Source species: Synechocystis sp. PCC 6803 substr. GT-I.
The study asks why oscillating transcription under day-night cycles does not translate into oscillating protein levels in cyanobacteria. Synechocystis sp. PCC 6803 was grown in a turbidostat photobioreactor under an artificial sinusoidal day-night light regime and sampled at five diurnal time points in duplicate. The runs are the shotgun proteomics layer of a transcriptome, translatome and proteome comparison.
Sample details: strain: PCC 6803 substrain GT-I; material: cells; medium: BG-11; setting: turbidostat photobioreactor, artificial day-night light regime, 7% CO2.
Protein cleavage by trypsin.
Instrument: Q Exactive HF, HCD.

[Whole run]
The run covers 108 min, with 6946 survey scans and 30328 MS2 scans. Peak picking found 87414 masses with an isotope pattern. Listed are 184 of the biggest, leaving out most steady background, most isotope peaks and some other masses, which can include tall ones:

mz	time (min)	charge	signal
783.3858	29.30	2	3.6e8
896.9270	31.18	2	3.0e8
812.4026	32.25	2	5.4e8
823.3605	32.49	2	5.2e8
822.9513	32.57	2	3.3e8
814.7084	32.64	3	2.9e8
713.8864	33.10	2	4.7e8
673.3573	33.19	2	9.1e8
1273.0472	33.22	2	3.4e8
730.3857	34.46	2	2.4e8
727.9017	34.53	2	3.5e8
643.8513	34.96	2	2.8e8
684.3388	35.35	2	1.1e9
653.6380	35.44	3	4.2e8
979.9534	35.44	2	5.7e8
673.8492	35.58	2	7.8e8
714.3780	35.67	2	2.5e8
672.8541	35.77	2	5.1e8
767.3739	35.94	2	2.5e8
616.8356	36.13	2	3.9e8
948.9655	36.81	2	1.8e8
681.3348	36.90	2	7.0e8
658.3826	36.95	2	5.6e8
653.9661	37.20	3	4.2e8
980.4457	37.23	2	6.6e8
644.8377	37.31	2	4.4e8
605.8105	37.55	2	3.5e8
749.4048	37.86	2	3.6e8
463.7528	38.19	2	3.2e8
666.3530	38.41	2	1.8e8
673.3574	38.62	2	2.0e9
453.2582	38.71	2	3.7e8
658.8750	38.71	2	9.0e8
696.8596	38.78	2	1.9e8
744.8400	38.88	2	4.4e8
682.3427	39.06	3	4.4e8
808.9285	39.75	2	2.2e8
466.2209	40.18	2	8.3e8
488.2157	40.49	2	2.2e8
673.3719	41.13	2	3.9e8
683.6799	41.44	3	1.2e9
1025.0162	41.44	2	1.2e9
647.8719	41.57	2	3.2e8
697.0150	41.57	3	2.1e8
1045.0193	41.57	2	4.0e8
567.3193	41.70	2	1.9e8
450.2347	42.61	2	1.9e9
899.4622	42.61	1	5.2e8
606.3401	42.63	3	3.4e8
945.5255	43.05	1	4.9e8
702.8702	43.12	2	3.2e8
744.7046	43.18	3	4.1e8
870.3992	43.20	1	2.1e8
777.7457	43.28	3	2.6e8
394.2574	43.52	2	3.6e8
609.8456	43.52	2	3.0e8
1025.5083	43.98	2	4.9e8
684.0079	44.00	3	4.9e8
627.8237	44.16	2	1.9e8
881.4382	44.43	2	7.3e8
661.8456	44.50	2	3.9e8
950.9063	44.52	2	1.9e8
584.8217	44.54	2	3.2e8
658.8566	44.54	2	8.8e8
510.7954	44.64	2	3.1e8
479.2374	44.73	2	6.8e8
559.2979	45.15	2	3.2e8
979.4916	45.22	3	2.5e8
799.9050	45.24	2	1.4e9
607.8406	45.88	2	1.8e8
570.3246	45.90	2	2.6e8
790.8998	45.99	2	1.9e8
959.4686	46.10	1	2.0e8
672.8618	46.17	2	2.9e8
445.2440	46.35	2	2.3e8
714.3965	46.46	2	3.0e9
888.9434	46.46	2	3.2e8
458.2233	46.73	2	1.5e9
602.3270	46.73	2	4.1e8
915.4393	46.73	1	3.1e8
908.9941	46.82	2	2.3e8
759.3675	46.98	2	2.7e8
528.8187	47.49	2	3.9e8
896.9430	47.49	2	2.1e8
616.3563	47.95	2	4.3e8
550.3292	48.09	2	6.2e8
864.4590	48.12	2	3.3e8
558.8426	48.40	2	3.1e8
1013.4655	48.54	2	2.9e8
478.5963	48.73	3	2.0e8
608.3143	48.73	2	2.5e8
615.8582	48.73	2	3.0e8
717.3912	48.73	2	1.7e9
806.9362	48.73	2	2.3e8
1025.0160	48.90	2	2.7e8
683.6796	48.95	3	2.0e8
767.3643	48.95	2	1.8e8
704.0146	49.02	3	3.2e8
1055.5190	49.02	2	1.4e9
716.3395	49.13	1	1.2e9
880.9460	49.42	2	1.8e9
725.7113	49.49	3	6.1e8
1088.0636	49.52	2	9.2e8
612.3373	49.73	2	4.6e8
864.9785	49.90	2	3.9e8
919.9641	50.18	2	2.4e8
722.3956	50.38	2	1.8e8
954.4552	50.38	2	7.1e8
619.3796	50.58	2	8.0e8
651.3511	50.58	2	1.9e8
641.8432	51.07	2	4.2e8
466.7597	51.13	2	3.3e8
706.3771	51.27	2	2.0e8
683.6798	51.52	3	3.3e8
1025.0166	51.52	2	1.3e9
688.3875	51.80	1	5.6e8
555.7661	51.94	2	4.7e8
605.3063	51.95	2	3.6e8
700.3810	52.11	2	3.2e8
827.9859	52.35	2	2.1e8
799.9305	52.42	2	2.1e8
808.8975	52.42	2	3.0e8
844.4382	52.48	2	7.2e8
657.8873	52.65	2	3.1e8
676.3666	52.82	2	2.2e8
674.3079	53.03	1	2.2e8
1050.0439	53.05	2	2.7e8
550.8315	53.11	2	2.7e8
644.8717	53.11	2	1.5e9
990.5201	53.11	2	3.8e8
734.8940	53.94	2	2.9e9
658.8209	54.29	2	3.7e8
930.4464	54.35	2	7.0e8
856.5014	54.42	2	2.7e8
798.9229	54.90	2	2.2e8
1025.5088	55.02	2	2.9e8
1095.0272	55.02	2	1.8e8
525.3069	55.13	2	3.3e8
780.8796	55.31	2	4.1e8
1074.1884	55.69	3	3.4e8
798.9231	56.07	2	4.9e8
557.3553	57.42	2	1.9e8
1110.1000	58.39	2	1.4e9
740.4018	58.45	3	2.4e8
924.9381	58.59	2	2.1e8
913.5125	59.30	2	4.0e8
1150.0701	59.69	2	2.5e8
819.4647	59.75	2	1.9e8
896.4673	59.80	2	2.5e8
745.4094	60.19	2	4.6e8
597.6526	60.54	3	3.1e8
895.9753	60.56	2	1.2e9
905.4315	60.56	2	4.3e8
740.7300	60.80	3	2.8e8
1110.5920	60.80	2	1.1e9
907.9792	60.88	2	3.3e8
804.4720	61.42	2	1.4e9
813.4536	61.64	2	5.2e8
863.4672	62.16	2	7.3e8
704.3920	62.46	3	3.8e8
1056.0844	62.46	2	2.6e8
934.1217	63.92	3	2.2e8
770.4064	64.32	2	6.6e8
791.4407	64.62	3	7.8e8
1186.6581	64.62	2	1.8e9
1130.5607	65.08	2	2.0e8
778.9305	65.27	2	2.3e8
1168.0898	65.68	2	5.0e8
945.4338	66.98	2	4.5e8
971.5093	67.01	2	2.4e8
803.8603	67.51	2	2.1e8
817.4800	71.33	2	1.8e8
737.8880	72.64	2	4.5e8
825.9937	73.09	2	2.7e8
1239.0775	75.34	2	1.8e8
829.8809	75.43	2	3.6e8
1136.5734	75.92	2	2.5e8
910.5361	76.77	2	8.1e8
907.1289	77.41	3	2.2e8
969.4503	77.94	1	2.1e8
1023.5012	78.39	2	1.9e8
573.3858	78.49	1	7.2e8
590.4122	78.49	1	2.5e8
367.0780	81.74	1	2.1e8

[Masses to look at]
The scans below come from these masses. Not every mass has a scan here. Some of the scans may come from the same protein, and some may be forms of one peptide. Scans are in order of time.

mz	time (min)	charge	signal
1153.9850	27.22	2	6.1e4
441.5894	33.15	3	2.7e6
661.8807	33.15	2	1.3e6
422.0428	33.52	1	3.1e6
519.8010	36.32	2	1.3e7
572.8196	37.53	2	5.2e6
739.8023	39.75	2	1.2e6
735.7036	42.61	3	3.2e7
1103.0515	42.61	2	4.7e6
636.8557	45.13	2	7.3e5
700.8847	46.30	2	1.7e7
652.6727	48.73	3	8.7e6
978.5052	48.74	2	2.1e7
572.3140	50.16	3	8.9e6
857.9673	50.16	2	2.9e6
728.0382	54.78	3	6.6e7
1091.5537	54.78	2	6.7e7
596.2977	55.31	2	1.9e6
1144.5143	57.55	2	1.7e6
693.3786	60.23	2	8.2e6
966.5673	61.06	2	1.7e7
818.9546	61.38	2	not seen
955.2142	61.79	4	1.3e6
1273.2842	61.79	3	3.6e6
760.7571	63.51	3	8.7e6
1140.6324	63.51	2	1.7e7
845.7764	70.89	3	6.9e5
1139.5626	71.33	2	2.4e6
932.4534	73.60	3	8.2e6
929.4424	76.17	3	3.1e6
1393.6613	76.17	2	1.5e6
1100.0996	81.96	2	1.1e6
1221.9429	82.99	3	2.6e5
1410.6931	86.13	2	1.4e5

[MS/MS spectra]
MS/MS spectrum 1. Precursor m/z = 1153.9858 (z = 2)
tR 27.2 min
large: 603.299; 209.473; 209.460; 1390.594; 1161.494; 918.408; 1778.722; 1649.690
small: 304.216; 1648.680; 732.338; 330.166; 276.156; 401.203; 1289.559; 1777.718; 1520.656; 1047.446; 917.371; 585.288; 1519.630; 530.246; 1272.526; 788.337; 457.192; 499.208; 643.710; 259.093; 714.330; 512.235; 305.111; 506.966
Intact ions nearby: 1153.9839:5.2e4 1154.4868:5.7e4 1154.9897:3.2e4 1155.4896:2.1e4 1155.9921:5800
Peptide call: TDIAEEEETQNEGEEPTEEK (99%)
From: Slr0962 protein (slr0962, P72852)
Ions assigned:
603.30 y5
1390.59 y12
1161.49 y10
918.41 y8
1649.69 y14 iso1
1648.68 y14
732.34 y6
330.17 b3
276.16 y2
401.20 b4
1289.56 y11
1777.72 y15
1047.45 y9
917.37 b8
585.29 y5-H2O
1519.63 y13
530.25 b5
1272.53 y11-NH3
788.34 b7
457.19 EEPT internal
259.09 EE internal
714.33 y6-H2O
512.24 b5-H2O

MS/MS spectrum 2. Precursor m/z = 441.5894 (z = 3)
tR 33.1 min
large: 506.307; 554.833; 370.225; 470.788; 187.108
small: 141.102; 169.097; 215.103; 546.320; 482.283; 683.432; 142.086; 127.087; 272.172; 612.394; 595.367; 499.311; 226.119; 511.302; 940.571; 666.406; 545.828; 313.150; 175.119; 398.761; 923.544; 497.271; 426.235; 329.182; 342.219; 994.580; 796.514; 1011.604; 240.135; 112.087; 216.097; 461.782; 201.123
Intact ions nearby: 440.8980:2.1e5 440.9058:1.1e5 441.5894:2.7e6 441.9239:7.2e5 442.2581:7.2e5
Peptide call: DVPAGSLAIARPR (99%)
From: Bifunctional protein GlmU (glmU, Q55504)
Ions assigned:
506.31 y10²⁺
554.83 y11²⁺
370.23 y11³⁺
470.79 y9²⁺
187.11 a2
141.10 PA-CO internal
169.10 PA internal
215.10 b2
546.32 y11-NH3²⁺
482.28 y4-NH3
683.43 y6
272.17 y2
612.39 y5
595.37 y5-NH3
499.31 y4
226.12 PAG internal
940.57 y9
666.41 y6-NH3
545.83 y11-H2O²⁺
313.15 PAGS internal
175.12 y1
398.76 y7²⁺
923.54 y9-NH3
497.27 PAGSLA internal
426.24 PAGSL internal
329.18 AGSL internal
342.22 y6²⁺
994.58 y10-NH3
796.51 y7
1011.60 y10
112.09 imm. R-NH3
216.10 AGS internal
461.78 y9-H2O²⁺
201.12 SL internal

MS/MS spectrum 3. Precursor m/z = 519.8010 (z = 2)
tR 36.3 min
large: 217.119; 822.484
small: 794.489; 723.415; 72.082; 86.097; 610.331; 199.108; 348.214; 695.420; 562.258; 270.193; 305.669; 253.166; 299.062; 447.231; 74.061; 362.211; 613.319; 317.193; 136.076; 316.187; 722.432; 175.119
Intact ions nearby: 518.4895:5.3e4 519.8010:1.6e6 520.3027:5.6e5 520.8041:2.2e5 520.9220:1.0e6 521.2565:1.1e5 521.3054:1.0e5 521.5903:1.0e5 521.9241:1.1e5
Peptide call: LRPNELVPT (99%)
From: Ycf34 gene product (ycf34, P74777)
Ions assigned:
217.12 y2
822.48 b7
794.49 a7
723.42 b6
72.08 imm. V
86.10 imm. L/I
610.33 b5
199.11 y2-H2O
695.42 a6
270.19 b2
305.67 b5²⁺
253.17 b2-NH3
74.06 imm. T
362.21 b6²⁺
316.19 y3

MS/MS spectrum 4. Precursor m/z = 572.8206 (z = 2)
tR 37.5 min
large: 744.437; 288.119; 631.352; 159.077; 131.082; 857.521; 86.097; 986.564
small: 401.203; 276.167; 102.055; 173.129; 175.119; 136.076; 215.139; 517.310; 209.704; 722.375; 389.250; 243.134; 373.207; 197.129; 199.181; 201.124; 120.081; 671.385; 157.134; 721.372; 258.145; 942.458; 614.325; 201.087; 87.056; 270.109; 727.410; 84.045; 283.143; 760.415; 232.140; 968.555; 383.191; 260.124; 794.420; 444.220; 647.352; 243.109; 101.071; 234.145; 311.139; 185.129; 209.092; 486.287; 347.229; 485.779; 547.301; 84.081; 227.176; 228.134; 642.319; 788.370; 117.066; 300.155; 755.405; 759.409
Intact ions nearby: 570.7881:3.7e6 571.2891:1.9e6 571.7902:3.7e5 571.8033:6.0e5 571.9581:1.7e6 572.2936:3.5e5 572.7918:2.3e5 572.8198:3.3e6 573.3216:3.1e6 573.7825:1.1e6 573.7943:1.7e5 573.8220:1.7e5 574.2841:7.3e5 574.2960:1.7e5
Peptide call: SAEIINQLTR (99%)
From: Sll1188 protein (sll1188, P72845)
Ions assigned:
744.44 y6
288.12 b3
631.35 y5
159.08 b2
131.08 a2
857.52 y7
86.10 imm. L/I
986.56 y8
401.20 b4
276.17 y2
102.06 imm. E
175.12 y1
215.14 LT internal
517.31 y4
389.25 y3
243.13 EI internal
373.21 a4
197.13 LT-H2O internal
199.18 II-CO internal
614.33 y5-NH3
201.09 AE internal
87.06 imm. N
270.11 b3-H2O
727.41 y6-NH3
84.05 imm. E-H2O
968.56 y8-H2O
383.19 b4-H2O
260.12 a3
243.11 NQ internal
101.07 imm. Q
227.18 II internal
228.13 IN internal

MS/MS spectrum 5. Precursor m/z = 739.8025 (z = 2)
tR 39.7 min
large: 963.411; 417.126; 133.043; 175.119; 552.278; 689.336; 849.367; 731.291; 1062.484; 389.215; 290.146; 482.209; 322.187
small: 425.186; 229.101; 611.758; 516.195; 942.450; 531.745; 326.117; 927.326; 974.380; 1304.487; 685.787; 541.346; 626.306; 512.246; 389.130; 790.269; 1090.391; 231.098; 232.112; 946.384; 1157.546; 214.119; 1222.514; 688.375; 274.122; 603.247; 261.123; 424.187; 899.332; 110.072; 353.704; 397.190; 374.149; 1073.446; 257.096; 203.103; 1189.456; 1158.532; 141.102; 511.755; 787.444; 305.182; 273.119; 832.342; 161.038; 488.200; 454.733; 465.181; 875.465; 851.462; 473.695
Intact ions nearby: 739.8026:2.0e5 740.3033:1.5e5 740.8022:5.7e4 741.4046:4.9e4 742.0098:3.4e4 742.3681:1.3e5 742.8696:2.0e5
Peptide call: unidentified

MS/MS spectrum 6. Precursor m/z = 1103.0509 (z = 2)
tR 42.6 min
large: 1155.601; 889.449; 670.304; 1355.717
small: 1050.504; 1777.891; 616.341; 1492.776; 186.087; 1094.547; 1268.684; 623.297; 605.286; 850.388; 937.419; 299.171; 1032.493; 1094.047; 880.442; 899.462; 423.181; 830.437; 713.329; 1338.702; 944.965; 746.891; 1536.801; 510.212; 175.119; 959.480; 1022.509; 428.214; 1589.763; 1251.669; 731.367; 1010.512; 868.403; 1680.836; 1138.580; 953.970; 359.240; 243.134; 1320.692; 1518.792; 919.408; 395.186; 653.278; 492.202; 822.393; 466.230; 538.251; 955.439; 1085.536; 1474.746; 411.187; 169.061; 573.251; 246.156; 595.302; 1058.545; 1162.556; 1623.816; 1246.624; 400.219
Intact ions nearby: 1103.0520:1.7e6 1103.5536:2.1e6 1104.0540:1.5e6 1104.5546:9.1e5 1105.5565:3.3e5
Peptide call: GQLEPGMHSIPVEVDQEIAR (99%)
From: Adenosylhomocysteinase (ahcY, P74008)
Ions assigned:
1155.60 y10
889.45 y16²⁺
1355.72 y12
1050.50 b10
1777.89 y16
616.34 y5
1492.78 y13
186.09 b2
1094.55 parent-NH3²⁺
1268.68 y11
623.30 PGMHSI internal
850.39 b8
937.42 b9
299.17 b3
1032.49 b10-H2O
1094.05 parent-H2O²⁺
880.44 y16-H2O²⁺
423.18 PGMH internal
830.44 y7
713.33 b7
1338.70 y12-NH3
944.97 y17-H2O²⁺
746.89 y13²⁺
510.21 PGMHS internal
175.12 y1
959.48 y8
1022.51 a10
428.21 b4
1589.76 b15
731.37 y6
1010.51 y18²⁺
1680.84 y15
1138.58 y10-NH3
953.97 y17²⁺
359.24 y3
243.13 LE internal
919.41 b9-H2O
822.39 a8
1474.75 b14
411.19 b4-NH3
169.06 b2-NH3
246.16 y2
1058.55 y9
1623.82 y14
1246.62 b12
400.22 a4

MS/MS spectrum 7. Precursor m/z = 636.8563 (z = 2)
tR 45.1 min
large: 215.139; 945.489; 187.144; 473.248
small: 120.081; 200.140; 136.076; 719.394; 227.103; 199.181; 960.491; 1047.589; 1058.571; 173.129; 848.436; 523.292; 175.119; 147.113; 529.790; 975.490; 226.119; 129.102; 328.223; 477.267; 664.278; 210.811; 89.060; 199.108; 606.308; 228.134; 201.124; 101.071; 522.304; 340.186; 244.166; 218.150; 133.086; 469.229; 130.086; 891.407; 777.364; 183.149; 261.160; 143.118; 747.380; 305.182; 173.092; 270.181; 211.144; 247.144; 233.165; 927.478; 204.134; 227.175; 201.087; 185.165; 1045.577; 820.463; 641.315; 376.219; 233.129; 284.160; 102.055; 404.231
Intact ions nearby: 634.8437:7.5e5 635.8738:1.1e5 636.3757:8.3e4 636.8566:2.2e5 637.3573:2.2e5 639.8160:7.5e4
Peptide call: TLLPELETATGK (99%)
From: Slr0734 protein (slr0734, P72682)
Ions assigned:
215.14 b2
945.49 y9
187.14 a2
473.25 y9²⁺
719.39 y7
227.10 PE internal
199.18 LL-CO internal
1058.57 y10
848.44 y8
147.11 y1
529.79 y10²⁺
129.10 y1-H2O
328.22 b3
477.27 y5
199.11 PE-CO internal
606.31 y6
340.19 LPE internal
469.23 PELE internal
130.09 y1-NH3
183.15 LP-CO internal
305.18 y3
173.09 TA internal
211.14 LP internal
927.48 y9-H2O
204.13 y2
227.18 LL internal
641.32 PELETA internal
376.22 y4
102.06 imm. E

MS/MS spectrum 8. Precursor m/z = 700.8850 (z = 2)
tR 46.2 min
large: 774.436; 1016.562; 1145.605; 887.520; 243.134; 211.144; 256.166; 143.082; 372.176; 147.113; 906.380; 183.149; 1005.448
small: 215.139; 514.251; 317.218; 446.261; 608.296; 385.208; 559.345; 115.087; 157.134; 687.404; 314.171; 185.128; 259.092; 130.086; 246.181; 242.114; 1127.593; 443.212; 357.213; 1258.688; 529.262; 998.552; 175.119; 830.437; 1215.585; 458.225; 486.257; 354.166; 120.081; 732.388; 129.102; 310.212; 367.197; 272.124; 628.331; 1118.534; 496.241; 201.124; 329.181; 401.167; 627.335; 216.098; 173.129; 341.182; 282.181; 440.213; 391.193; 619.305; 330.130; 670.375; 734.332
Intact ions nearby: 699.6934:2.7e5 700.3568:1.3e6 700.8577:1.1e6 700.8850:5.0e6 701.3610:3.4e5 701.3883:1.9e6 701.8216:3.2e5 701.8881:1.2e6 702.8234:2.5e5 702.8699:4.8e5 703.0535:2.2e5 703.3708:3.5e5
Peptide call: AALEEISQLEAVK (99%)
From: Homoserine dehydrogenase (hom, P52986)
Ions assigned:
774.44 y7
1016.56 y9
1145.61 y10
887.52 y8
243.13 LE internal
256.17 b3
143.08 b2
372.18 LEE internal
147.11 y1
215.14 LE-CO internal
514.25 b5
317.22 y3
446.26 y4
385.21 b4
559.35 y5
115.09 a2
687.40 y6
314.17 ALE internal
259.09 EE internal
130.09 y1-NH3
246.18 y2
1127.59 y10-H2O
443.21 ALEE internal
357.21 a4
1258.69 y11
998.55 y9-H2O
458.23 EISQ internal
486.26 a5
354.17 LEE-H2O internal
129.10 y1-H2O
367.20 b4-H2O
496.24 b5-H2O
201.12 IS internal
329.18 ISQ internal
627.34 b6
216.10 SQ internal
173.13 IS-CO internal
670.38 y6-NH3
Likely interfering peptide: ALPLVGDDIDTDR (2+, m/z 700.36): y1 175.12, b2 185.13, b3 282.18, y3 391.19, y5 619.31, y6 734.33, y8 906.38, y9 1005.45, y10 1118.53, y11 1215.59

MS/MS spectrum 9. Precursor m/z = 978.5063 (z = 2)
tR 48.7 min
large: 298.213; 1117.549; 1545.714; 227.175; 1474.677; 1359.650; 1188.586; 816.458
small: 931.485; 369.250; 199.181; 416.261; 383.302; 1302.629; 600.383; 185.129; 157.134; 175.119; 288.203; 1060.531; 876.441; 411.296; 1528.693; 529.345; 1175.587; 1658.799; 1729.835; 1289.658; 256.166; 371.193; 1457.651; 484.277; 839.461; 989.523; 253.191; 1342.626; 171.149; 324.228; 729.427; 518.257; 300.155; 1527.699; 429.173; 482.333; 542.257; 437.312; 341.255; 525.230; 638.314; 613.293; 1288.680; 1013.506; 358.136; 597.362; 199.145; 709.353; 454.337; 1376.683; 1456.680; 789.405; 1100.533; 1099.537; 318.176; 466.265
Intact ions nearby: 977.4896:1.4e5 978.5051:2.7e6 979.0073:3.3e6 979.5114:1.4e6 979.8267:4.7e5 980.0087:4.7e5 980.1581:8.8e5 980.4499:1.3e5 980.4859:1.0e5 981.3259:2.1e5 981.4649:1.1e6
Peptide call: LLAIADGNAGEDSEALQLR (99%)
From: Homoserine dehydrogenase (hom, P52986)
Ions assigned:
298.21 b3
1117.55 y10
1545.71 y15
227.18 b2
1474.68 y14
1359.65 y13
1188.59 y11
816.46 y7
931.49 y8
369.25 LAIA internal
199.18 a2
416.26 y3
383.30 a4
1302.63 y12
600.38 y5
185.13 LA internal
157.13 LA-CO internal
175.12 y1
288.20 y2
1060.53 y9
411.30 b4
1528.69 y15-NH3
529.35 y4
1658.80 y16
1729.84 y17
256.17 AIA internal
371.19 AIAD internal
1457.65 y14-NH3
839.46 b9
1342.63 y13-NH3
729.43 y6
300.16 IAD internal
1527.70 y15-H2O
482.33 b5
358.14 ADGN internal
597.36 b6
454.34 a5
1100.53 y10-H2O iso1
1099.54 y10-H2O
Likely interfering peptide: VVSQADARGEYLSGSQLDALSATVAEGNK (3+, m/z 979.49): b2 199.15, y3 318.18, y5 518.26, y8 789.41, y9 876.44, y10 989.52, b10 1013.51, y12 1175.59, y13 1288.68, b13 1376.68

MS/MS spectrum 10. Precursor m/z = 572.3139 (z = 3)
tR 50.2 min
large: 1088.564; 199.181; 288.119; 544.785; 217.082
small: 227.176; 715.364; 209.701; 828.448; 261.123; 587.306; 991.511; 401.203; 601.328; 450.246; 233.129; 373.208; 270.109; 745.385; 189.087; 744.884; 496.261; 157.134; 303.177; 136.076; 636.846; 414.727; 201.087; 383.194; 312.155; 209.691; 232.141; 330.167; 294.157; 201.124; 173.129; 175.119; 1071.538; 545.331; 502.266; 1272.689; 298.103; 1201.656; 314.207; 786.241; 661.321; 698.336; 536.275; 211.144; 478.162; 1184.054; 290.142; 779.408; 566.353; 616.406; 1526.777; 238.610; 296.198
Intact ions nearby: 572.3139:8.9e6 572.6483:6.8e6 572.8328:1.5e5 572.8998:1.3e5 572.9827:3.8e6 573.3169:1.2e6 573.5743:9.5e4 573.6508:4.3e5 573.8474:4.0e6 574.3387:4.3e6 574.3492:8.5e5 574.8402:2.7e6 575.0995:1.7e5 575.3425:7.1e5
Peptide call: ILSEALPYIQHFAGR (99%)
From: Acetylglutamate kinase (argB, P73326)
Ions assigned:
1088.56 y9
199.18 a2
288.12 SEA internal
544.79 y9²⁺
217.08 SE internal
227.18 b2
715.36 y6
828.45 y7
261.12 PY internal
587.31 y5
991.51 y8
401.20 LSEA internal
601.33 y10²⁺
450.25 y4
233.13 PY-CO internal
270.11 SEA-H2O internal
745.39 y13²⁺ iso1
189.09 SE-CO internal
744.88 y13²⁺
496.26 y8²⁺
303.18 y3
136.08 imm. Y
636.85 y11²⁺
414.73 y7²⁺
201.09 EA internal
312.16 LSE-H2O internal
232.14 y2
330.17 LSE internal
294.16 y5²⁺
201.12 LS internal
173.13 LS-CO internal
175.12 y1
1071.54 y9-NH3
502.27 PYIQ internal
1272.69 y11
1201.66 y10
314.21 b3
698.34 y6-NH3
536.28 y9-NH3²⁺
211.14 LP internal
296.20 b3-H2O

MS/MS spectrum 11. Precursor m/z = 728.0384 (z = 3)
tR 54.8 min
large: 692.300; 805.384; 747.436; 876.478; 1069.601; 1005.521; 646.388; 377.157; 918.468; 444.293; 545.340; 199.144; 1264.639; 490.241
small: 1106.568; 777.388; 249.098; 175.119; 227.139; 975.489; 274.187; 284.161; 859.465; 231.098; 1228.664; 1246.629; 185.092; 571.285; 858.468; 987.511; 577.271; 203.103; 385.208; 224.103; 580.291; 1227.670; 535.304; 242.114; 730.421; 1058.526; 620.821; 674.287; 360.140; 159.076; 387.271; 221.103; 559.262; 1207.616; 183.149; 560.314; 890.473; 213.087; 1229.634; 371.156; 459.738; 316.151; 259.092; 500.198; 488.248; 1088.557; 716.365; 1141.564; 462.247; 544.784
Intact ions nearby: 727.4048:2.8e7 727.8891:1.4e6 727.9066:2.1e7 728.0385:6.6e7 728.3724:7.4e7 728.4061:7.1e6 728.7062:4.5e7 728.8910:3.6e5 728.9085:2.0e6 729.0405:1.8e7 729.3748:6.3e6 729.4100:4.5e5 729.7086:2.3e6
Peptide call: [-17.0265]-QHQLSDIIGTTEETTTGIVR (99%)
From: Adenosylhomocysteinase (ahcY, P74008)
Ions assigned:
692.30 b6
805.38 b7
747.44 y7
876.48 y8
1005.52 y9
646.39 y6
377.16 b3
918.47 b8
444.29 y4
545.34 y5
1264.64 y12
490.24 b4
1106.57 y10
777.39 a7
249.10 b2
175.12 y1
975.49 b9
274.19 y2
231.10 TE internal
1246.63 y12-H2O
185.09 TT-H2O internal
858.47 y8-H2O
987.51 y9-H2O
577.27 b5
203.10 TT internal
580.29 b11-H2O²⁺
1058.53 b10-H2O
674.29 b6-H2O
360.14 TEE internal
159.08 GT internal
387.27 y3
221.10 a2
559.26 b5-H2O
1207.62 y11
890.47 a8
213.09 TE-H2O internal
459.74 b8²⁺
316.15 LSD internal
259.09 EE internal
488.25 b9²⁺
1088.56 y10-H2O
462.25 a4
544.78 y10-H2O²⁺

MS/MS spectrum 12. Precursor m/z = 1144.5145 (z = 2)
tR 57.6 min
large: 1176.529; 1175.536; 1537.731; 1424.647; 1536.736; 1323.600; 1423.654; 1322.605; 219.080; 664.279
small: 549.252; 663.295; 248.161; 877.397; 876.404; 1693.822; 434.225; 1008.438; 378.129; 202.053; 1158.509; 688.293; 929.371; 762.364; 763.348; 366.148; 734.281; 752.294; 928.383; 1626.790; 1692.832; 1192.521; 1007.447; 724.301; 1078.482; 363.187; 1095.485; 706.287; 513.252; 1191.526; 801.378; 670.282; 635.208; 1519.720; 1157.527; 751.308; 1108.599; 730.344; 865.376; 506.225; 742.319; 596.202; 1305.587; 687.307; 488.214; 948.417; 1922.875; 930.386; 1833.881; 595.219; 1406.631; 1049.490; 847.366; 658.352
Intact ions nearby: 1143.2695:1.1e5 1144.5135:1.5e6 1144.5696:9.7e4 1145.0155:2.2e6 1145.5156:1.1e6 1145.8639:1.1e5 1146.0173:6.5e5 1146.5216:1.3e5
Peptide call: AM[+15.9949]FN[+0.9840]DGVLTFPAMNVNDADTK (90%)
From: Adenosylhomocysteinase (ahcY, P74008)
Ions assigned:
1175.54 y11
1537.73 y14 iso1
1424.65 y13 iso1
1536.74 y14
1323.60 y12 iso1
1423.65 y13
1322.61 y12
219.08 b2
549.25 y5
663.30 y6
248.16 y2
876.40 y8
1693.82 y16 iso1
434.23 y4
378.13 FN[+0.9840]D internal
1158.51 y11-NH3
688.29 b7-CH4SO
762.36 y7
366.15 b3
734.28 b7-H2O
752.29 b7
1692.83 y16
1007.45 y9
724.30 a7
1078.48 y10
363.19 y3
1095.49 b10-H2O
513.25 PAMNV internal
801.38 b8-CH4SO
635.21 b6-H2O
1519.72 y14-NH3
1157.53 y11-H2O
865.38 b8
596.20 b5
1305.59 y12-NH3
948.42 b9-H2O
1922.88 y18
1406.63 y13-NH3
1049.49 b10-CH4SO
847.37 b8-H2O

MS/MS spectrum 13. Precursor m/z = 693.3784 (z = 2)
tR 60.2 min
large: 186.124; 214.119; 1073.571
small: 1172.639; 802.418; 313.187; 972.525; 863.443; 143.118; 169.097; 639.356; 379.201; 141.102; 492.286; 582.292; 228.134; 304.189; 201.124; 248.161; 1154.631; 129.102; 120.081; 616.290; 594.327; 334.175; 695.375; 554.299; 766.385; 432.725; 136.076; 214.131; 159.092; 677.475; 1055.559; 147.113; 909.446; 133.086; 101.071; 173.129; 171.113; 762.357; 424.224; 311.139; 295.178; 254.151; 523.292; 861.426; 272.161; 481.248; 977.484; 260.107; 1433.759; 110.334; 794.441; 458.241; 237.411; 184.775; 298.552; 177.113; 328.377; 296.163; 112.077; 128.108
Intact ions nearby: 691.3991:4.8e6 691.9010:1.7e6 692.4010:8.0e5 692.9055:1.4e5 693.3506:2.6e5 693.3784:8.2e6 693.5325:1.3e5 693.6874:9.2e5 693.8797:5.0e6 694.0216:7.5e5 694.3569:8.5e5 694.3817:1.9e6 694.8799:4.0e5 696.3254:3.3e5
Peptide call: NVVTGIYFLMTK (99%)
From: Sll1188 protein (sll1188, P72845)
Ions assigned:
186.12 a2
214.12 b2
1073.57 y9
1172.64 y10
802.42 y6
313.19 b3
972.53 y8
639.36 y5
379.20 y3
492.29 y4
201.12 VT internal
248.16 y2
1154.63 y10-H2O
129.10 y1-H2O
120.08 imm. F
334.18 GIY internal
136.08 imm. Y
1055.56 y9-H2O
147.11 y1
173.13 VT-CO internal
424.22 IYF internal
311.14 YF internal
295.18 b3-H2O
254.15 TGI-H2O internal
272.16 TGI internal
481.25 GIYF internal
296.16 b3-NH3
Likely interfering peptide: GIGAGFMQVQLNPGWQFTK (3+, m/z 693.69): b2 171.11, b3 228.13, y4 523.29, b8 762.36, y6 766.39, b9 861.43, y7 863.44, y8 977.48

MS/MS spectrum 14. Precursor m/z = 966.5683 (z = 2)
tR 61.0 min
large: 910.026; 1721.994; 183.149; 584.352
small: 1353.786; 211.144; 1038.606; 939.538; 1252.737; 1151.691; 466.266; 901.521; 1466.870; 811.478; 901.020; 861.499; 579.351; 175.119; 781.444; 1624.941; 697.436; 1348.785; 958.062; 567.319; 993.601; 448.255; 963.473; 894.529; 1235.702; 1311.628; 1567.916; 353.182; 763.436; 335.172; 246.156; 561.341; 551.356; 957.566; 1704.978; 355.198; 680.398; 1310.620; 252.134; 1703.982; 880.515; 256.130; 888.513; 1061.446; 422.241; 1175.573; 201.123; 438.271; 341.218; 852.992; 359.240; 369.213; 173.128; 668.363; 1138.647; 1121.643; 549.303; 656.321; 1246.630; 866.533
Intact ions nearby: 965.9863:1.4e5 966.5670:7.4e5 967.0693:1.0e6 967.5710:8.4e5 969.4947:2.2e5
Peptide call: LPPGTITTLVQNIPQLAR (99%)
From: Uncharacterized protein sll1735 (sll1735, P73392)
Ions assigned:
910.03 y17²⁺
1721.99 y16
183.15 a2
584.35 y5
1353.79 y12
211.14 b2
1038.61 y9
939.54 y8
1252.74 y11
1151.69 y10
466.27 b5
901.52 y17-NH3²⁺
1466.87 y13
811.48 y7
901.02 y17-H2O²⁺
861.50 y16²⁺
579.35 b6
175.12 y1
781.44 b8
1624.94 y15
697.44 y6
1348.79 b13
958.06 parent-NH3²⁺
567.32 y5-NH3
993.60 b10
448.26 b5-H2O
894.53 b9
1235.70 b12
1567.92 y14
353.18 PPGT internal
763.44 b8-H2O
246.16 y2
561.34 b6-H2O
551.36 a6
957.57 parent-H2O²⁺
1704.98 y16-NH3
680.40 b7
252.13 PPG internal
1703.98 y16-H2O
256.13 PGT internal
438.27 a5
341.22 LVQ internal
852.99 y16-NH3²⁺
359.24 y3
369.21 PGTI internal
866.53 a9

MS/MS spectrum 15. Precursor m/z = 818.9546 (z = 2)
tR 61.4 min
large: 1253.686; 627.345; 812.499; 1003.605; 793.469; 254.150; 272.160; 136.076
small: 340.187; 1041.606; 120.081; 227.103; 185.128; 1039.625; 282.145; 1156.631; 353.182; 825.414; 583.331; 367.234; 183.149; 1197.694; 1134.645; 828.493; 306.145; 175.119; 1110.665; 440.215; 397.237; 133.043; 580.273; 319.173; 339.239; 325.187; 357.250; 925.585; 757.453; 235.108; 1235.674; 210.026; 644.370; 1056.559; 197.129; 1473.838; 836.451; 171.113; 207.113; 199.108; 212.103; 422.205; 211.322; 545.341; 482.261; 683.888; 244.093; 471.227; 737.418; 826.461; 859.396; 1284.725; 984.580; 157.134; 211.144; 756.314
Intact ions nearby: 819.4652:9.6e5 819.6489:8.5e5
Peptide call: [-17.0265]-QAVASSANIPAVLIGSR (99%)
From: Penicillin-binding protein 1B (mrcA, P74216)
Ions assigned:
812.50 y8
254.15 a3
1039.63 y10
282.15 b3
353.18 b4
825.41 b9
1197.69 y12
175.12 y1
1110.67 y11
440.22 b5
580.27 b7-H2O
319.17 y3
325.19 a4
925.59 y9
422.21 b5-H2O
545.34 y5
1284.73 y13

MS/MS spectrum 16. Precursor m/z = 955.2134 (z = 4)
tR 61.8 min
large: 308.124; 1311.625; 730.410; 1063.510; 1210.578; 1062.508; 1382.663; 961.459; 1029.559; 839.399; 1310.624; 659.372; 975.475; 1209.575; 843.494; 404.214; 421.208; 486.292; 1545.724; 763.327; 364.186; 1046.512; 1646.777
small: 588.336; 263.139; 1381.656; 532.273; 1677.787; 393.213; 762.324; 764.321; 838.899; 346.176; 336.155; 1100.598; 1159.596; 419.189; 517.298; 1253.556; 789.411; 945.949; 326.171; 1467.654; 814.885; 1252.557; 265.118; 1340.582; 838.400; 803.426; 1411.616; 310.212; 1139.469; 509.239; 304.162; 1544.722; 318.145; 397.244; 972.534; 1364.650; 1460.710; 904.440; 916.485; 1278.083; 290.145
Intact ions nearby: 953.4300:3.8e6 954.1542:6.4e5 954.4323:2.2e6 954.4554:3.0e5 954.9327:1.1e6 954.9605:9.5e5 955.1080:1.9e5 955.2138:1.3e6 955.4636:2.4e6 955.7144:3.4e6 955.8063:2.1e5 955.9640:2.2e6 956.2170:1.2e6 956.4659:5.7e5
Peptide call: SGYIPVISSVAADEFGQAHNINADTC[+57.0215]AGELAAALGAEK (90%)
From: Acetylglutamate kinase (argB, P73326)
Ions assigned:
308.12 b3
730.41 b7
1029.56 y11
659.37 y7
843.49 y9
404.21 y4
421.21 b4
588.34 y6
393.21 a4
1100.60 y12
517.30 y5
310.21 IPV internal
1544.72 b30²⁺
397.24 PVIS internal
972.53 y10
Likely interfering peptide: YVTYATFTGDASVLEDR (2+, m/z 954.45): b2 263.14, y2 290.15, b3 364.19, y3 419.19, y4 532.27, y7 789.41, y8 904.44, y9 961.46, y10 1062.51, y11 1209.58, y12 1310.62, y13 1381.66

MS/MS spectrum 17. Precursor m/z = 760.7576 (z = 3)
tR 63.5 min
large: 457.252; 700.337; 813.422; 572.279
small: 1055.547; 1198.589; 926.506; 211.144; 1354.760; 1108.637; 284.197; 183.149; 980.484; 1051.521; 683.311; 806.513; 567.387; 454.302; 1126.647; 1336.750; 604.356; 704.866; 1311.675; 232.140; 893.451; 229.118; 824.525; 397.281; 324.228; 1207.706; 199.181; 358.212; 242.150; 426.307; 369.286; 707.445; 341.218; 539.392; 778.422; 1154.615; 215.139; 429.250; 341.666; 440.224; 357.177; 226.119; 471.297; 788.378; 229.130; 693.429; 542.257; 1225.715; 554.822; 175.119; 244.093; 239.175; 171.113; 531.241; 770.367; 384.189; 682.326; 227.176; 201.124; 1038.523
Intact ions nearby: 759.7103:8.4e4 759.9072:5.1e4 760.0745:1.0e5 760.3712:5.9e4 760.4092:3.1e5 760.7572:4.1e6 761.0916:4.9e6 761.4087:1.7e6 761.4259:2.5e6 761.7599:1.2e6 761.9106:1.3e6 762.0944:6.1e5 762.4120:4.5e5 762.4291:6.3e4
Peptide call: IGLLGLGTVGSGTVEILQDPQGR (99%)
From: Homoserine dehydrogenase (hom, P52986)
Ions assigned:
457.25 y4
700.34 y6
813.42 y7
572.28 y5
1055.55 y9
926.51 y8
1354.76 b15
1108.64 b13-H2O
284.20 b3
683.31 y6-NH3
806.51 b9-H2O
567.39 b6
454.30 b5
1126.65 b13
1336.75 b15-H2O
232.14 y2
229.12 VE internal
824.53 b9
397.28 b4
1207.71 b14-H2O
199.18 LL-CO internal
242.15 LQ internal
426.31 a5
369.29 a4
707.45 b8-H2O
341.22 GLLG internal
539.39 a6
1154.62 y10
341.67 y6-H2O²⁺
440.22 y4-NH3
357.18 LQD internal
226.12 PQ internal
229.13 y4²⁺
1225.72 b14
175.12 y1
244.09 QD internal
171.11 b2
682.33 y6-H2O
227.18 LL internal
201.12 TV internal
1038.52 y9-NH3

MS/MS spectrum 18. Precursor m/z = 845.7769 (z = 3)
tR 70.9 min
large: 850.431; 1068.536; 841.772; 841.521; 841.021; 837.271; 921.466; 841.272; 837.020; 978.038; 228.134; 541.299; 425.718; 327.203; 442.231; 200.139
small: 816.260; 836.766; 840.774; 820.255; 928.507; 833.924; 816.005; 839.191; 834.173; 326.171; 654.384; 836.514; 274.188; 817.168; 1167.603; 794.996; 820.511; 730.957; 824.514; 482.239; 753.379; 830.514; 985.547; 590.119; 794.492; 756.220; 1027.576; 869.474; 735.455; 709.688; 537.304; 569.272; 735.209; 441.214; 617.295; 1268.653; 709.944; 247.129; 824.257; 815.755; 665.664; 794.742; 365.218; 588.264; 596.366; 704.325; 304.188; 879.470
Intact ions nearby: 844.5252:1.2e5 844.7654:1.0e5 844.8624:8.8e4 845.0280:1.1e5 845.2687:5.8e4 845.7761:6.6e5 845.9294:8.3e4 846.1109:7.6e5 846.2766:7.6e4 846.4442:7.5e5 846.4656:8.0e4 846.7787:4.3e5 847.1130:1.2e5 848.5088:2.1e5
Peptide call: NLVDVLQSPGPFTVFAPTDTAFAK (99%)
From: Uncharacterized protein sll1735 (sll1735, P73392)
Ions assigned:
850.43 y8
1068.54 y10
921.47 y9
228.13 b2
541.30 b5
425.72 y8²⁺
327.20 b3
442.23 b4
200.14 a2
833.92 y16²⁺
654.38 b6
1167.60 y11
753.38 y7
869.47 b8
537.30 y5
1268.65 y12
365.22 y3

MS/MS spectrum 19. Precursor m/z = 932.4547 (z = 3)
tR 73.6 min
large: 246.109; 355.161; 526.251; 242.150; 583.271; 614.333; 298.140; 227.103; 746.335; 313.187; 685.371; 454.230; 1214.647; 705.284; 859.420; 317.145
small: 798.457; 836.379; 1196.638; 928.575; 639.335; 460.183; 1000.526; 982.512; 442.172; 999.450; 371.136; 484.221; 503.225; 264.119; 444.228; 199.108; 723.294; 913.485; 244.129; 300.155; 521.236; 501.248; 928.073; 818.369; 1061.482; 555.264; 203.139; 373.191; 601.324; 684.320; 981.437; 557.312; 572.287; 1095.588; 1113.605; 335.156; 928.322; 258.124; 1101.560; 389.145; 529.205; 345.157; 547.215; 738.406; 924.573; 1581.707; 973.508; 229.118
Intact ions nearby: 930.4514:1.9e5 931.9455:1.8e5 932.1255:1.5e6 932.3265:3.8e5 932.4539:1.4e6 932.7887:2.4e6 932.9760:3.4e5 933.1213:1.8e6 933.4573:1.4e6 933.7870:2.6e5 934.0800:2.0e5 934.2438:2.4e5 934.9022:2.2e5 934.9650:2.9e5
Peptide call: LQAMGIAIDSLTPEQVEYIN[+0.9840]SWASGT (98%)
From: Adenosylhomocysteinase (ahcY, P74008)
Ions assigned:
246.11 y3-H2O
355.16 PEQ internal
242.15 b2
583.27 PEQVE internal
614.33 b6
227.10 PE internal
746.34 PEQVEY internal
313.19 b3
685.37 b7
454.23 PEQV internal
1214.65 b12
705.28 y7-H2O
317.15 y4-H2O
798.46 b8
836.38 y8
1196.64 b12-H2O
460.18 N[+0.9840]SWA internal
982.51 b10-H2O
999.45 y9
371.14 N[+0.9840]SW-H2O internal
484.22 b5-NH3
503.23 y5-H2O
264.12 y3
444.23 b4
199.11 TP internal
723.29 y7
913.49 b9
300.16 AID internal
521.24 y5
501.25 b5
818.37 y8-H2O
373.19 AMGI internal
981.44 y9-H2O
1095.59 b11-H2O
1113.61 b11
335.16 y4
258.12 WA internal
389.15 N[+0.9840]SW internal
345.16 SWA internal
1581.71 y14
229.12 ID internal

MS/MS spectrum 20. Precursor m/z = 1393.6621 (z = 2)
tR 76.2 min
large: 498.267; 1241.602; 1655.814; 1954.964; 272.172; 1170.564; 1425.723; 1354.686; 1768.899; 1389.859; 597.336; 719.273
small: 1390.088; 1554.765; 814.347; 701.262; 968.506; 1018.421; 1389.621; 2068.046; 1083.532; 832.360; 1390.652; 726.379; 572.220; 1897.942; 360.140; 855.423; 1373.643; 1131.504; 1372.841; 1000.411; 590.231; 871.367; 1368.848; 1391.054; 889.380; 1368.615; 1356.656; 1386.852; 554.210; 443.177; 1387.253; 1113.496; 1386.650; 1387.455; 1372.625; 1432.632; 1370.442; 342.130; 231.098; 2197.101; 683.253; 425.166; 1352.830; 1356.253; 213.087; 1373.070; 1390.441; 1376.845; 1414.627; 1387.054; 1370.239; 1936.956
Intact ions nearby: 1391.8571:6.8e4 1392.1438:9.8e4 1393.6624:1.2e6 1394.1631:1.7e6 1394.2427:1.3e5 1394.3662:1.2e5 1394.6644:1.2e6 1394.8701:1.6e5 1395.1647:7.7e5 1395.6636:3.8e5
Peptide call: ETETEEIGEITEAIASDLEEVPEPR (99%)
From: Slr0962 protein (slr0962, P72852)
Ions assigned:
498.27 y4
1241.60 y11
1655.81 y15
1954.96 y18
272.17 y2
1170.56 y10
1425.72 y13
1354.69 y12
1768.90 y16
597.34 y5
719.27 b6
1554.77 y14
814.35 b7-H2O
701.26 b6-H2O
968.51 y8
1018.42 b9
2068.05 y19
1083.53 y9
832.36 b7
726.38 y6
572.22 b5-H2O
1897.94 y17
360.14 b3
855.42 y7
1131.50 b10
1000.41 b9-H2O
590.23 b5
871.37 b8-H2O
889.38 b8
443.18 b4-H2O
1113.50 b10-H2O
1432.63 b13
342.13 b3-H2O
231.10 b2
2197.10 y20
213.09 b2-H2O
1414.63 b13-H2O
1936.96 y18-H2O

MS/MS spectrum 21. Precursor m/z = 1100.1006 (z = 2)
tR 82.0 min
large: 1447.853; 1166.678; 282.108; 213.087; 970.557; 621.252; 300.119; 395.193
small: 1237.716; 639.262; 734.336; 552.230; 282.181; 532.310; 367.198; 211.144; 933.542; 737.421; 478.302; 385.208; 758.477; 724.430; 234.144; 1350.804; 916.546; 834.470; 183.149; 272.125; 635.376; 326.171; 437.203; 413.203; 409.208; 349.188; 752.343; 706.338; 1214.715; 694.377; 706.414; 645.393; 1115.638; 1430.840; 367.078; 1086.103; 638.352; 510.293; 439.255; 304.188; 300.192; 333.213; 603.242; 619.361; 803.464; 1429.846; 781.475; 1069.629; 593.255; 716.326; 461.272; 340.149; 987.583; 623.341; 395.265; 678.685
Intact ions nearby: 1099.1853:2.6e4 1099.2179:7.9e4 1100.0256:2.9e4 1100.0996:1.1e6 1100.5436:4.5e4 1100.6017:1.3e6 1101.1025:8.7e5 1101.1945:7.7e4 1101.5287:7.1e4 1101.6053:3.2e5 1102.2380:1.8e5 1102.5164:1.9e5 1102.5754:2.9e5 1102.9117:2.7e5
Peptide call: [-17.0265]-QDLPDSLPLAPVPDLIAQVSK (99%)
From: Coenzyme A biosynthesis bifunctional protein CoaBC (coaBC, P73881)
Ions assigned:
1447.85 y14
1166.68 y11
282.11 PDS-H2O internal
213.09 PD internal
970.56 y9
621.25 b6-H2O
300.12 PDS internal
1237.72 y12
639.26 b6
734.34 b7-H2O
552.23 b5
282.18 PLA internal
532.31 y5
211.14 LP internal
478.30 PLAPV internal
758.48 y7
724.43 y14²⁺
234.14 y2
1350.80 y13
183.15 LP-CO internal
635.38 PVPDLI internal
326.17 DLP internal
437.20 b4
413.20 LPDS internal
409.21 a4
752.34 b7
645.39 y6
638.35 PDLIAQ internal
510.29 PDLIA internal
439.26 PDLI internal
333.21 y3
619.36 y12²⁺
1429.85 y14-H2O
1069.63 y10
461.27 y4
340.15 b3
623.34 PDSLPL internal
395.27 LPLA internal

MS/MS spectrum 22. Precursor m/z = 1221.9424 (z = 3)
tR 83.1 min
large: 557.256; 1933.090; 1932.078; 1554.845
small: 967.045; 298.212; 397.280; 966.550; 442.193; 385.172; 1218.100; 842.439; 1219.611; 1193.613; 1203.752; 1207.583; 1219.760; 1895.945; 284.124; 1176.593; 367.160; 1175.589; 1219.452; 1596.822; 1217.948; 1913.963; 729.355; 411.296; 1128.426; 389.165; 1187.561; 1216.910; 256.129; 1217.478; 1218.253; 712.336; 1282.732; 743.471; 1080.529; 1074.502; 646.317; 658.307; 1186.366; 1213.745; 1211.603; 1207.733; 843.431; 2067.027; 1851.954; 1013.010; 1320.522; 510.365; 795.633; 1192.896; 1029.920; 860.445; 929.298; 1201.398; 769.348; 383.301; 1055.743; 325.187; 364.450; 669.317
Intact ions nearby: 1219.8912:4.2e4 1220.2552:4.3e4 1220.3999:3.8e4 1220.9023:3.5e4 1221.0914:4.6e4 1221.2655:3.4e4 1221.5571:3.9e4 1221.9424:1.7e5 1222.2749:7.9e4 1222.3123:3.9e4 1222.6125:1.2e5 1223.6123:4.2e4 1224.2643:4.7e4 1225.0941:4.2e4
Peptide call: GYTNPITIYGLPFATLGTLLDHTSLEDTTPASEGP isolated at M+1 (60%)
From: Adenylate cyclase (cyaA, P73823), if the peptide is right
Ions assigned:
557.26 y6
442.19 y5-H2O
385.17 PASE internal
842.44 b8-H2O
1193.61 b11
284.12 y3-H2O
1176.59 b11-NH3
1175.59 b11-H2O
729.36 b7-H2O
389.17 y4
256.13 PAS internal
1080.53 b10
646.32 b6
658.31 y7
843.43 b8-NH3
860.45 b8
325.19 NPI internal

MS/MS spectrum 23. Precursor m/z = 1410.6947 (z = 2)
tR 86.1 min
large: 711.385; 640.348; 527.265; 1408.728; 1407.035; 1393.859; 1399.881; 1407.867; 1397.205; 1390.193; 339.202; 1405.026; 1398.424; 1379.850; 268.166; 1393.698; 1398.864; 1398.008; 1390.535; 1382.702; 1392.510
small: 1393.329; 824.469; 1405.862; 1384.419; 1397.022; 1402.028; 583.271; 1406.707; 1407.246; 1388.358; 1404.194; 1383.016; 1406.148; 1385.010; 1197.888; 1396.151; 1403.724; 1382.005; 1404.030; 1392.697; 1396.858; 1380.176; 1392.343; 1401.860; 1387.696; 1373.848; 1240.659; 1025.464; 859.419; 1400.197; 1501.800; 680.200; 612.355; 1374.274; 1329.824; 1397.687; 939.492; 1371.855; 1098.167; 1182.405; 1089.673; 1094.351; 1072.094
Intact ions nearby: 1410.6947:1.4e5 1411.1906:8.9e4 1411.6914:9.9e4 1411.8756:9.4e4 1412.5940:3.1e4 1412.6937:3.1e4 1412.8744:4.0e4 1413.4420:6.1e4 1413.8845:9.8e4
Peptide call: [+26.0157]-LQAMGIAIDSLTPEQVEYINSWASGT (40%)
From: Adenosylhomocysteinase (ahcY, P74008), if the peptide is right
Ions assigned:
711.39 b7
640.35 b6
527.27 b5
339.20 b3
268.17 b2
824.47 b8
583.27 PEQVE internal
1240.66 b12
612.36 a6
939.49 b9

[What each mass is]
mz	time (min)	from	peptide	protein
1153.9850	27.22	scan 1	TDIAEEEETQNEGEEPTEEK	Slr0962 protein (P72852)
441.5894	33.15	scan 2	DVPAGSLAIARPR	glmU
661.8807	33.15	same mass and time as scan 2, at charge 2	DVPAGSLAIARPR	glmU
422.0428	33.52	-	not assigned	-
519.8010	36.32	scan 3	LRPNELVPT	ycf34
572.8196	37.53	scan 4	SAEIINQLTR	Sll1188 protein (P72845)
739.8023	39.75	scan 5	not assigned	-
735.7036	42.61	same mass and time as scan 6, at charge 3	GQLEPGMHSIPVEVDQEIAR	ahcY
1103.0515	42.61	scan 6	GQLEPGMHSIPVEVDQEIAR	ahcY
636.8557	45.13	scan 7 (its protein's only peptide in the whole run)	TLLPELETATGK	Slr0734 protein (P72682) (rests on one peptide)
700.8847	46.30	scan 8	AALEEISQLEAVK	hom
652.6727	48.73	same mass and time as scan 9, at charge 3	LLAIADGNAGEDSEALQLR	hom
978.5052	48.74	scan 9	LLAIADGNAGEDSEALQLR	hom
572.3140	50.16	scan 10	ILSEALPYIQHFAGR	argB
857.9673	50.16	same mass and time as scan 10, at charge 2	ILSEALPYIQHFAGR	argB
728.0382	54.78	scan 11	[-17.0265]-QHQLSDIIGTTEETTTGIVR	ahcY
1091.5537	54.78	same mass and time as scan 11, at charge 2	[-17.0265]-QHQLSDIIGTTEETTTGIVR	ahcY
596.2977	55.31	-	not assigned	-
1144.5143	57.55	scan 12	AM[+15.9949]FN[+0.9840]DGVLTFPAMNVNDADTK	ahcY
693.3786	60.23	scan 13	NVVTGIYFLMTK	Sll1188 protein (P72845)
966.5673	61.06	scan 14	LPPGTITTLVQNIPQLAR	sll1735
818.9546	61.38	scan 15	[-17.0265]-QAVASSANIPAVLIGSR	mrcA
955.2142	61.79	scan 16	SGYIPVISSVAADEFGQAHNINADTC[+57.0215]AGELAAALGAEK	argB
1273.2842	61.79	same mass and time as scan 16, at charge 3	SGYIPVISSVAADEFGQAHNINADTC[+57.0215]AGELAAALGAEK	argB
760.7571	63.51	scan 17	IGLLGLGTVGSGTVEILQDPQGR	hom
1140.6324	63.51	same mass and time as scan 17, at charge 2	IGLLGLGTVGSGTVEILQDPQGR	hom
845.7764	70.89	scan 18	NLVDVLQSPGPFTVFAPTDTAFAK	sll1735
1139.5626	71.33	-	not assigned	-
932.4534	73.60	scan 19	LQAMGIAIDSLTPEQVEYIN[+0.9840]SWASGT	ahcY
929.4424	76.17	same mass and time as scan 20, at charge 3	ETETEEIGEITEAIASDLEEVPEPR	Slr0962 protein (P72852)
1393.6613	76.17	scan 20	ETETEEIGEITEAIASDLEEVPEPR	Slr0962 protein (P72852)
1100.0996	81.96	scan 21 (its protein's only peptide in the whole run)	[-17.0265]-QDLPDSLPLAPVPDLIAQVSK	coaBC (rests on one peptide)
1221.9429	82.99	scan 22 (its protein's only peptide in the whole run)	GYTNPITIYGLPFATLGTLLDHTSLEDTTPASEGP isolated at M+1 (uncertain)	cyaA, if the peptide is right (rests on one peptide)
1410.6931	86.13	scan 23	[+26.0157]-LQAMGIAIDSLTPEQVEYINSWASGT (only a guess)	ahcY, if the peptide is right

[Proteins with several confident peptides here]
- Scans 1 and 20: 2 peptides of Slr0962 protein (slr0962, P72852). These scans cover residues 418-442 and 452-471 of its 477 residues.
- Scans 4 and 13: 2 peptides of Sll1188 protein (sll1188, P72845). These scans cover residues 43-54 and 154-163 of its 164 residues.
- Scans 6, 11, 12 and 19: 4 peptides of Adenosylhomocysteinase (ahcY, P74008). These scans cover residues 145-164, 167-187, 378-397 and 400-425 of its 425 residues. Scan 23 may belong here too.
- Scans 8, 9 and 17: 3 peptides of Homoserine dehydrogenase (hom, P52986). These scans cover residues 5-27, 245-263 and 411-423 of its 433 residues.
- Scans 10 and 16: 2 peptides of Acetylglutamate kinase (argB, P73326). These scans cover residues 18-32 and 168-205 of its 297 residues.
- Scans 14 and 18: 2 peptides of Uncharacterized protein sll1735 (sll1735, P73392). These scans cover residues 25-66 of its 133 residues.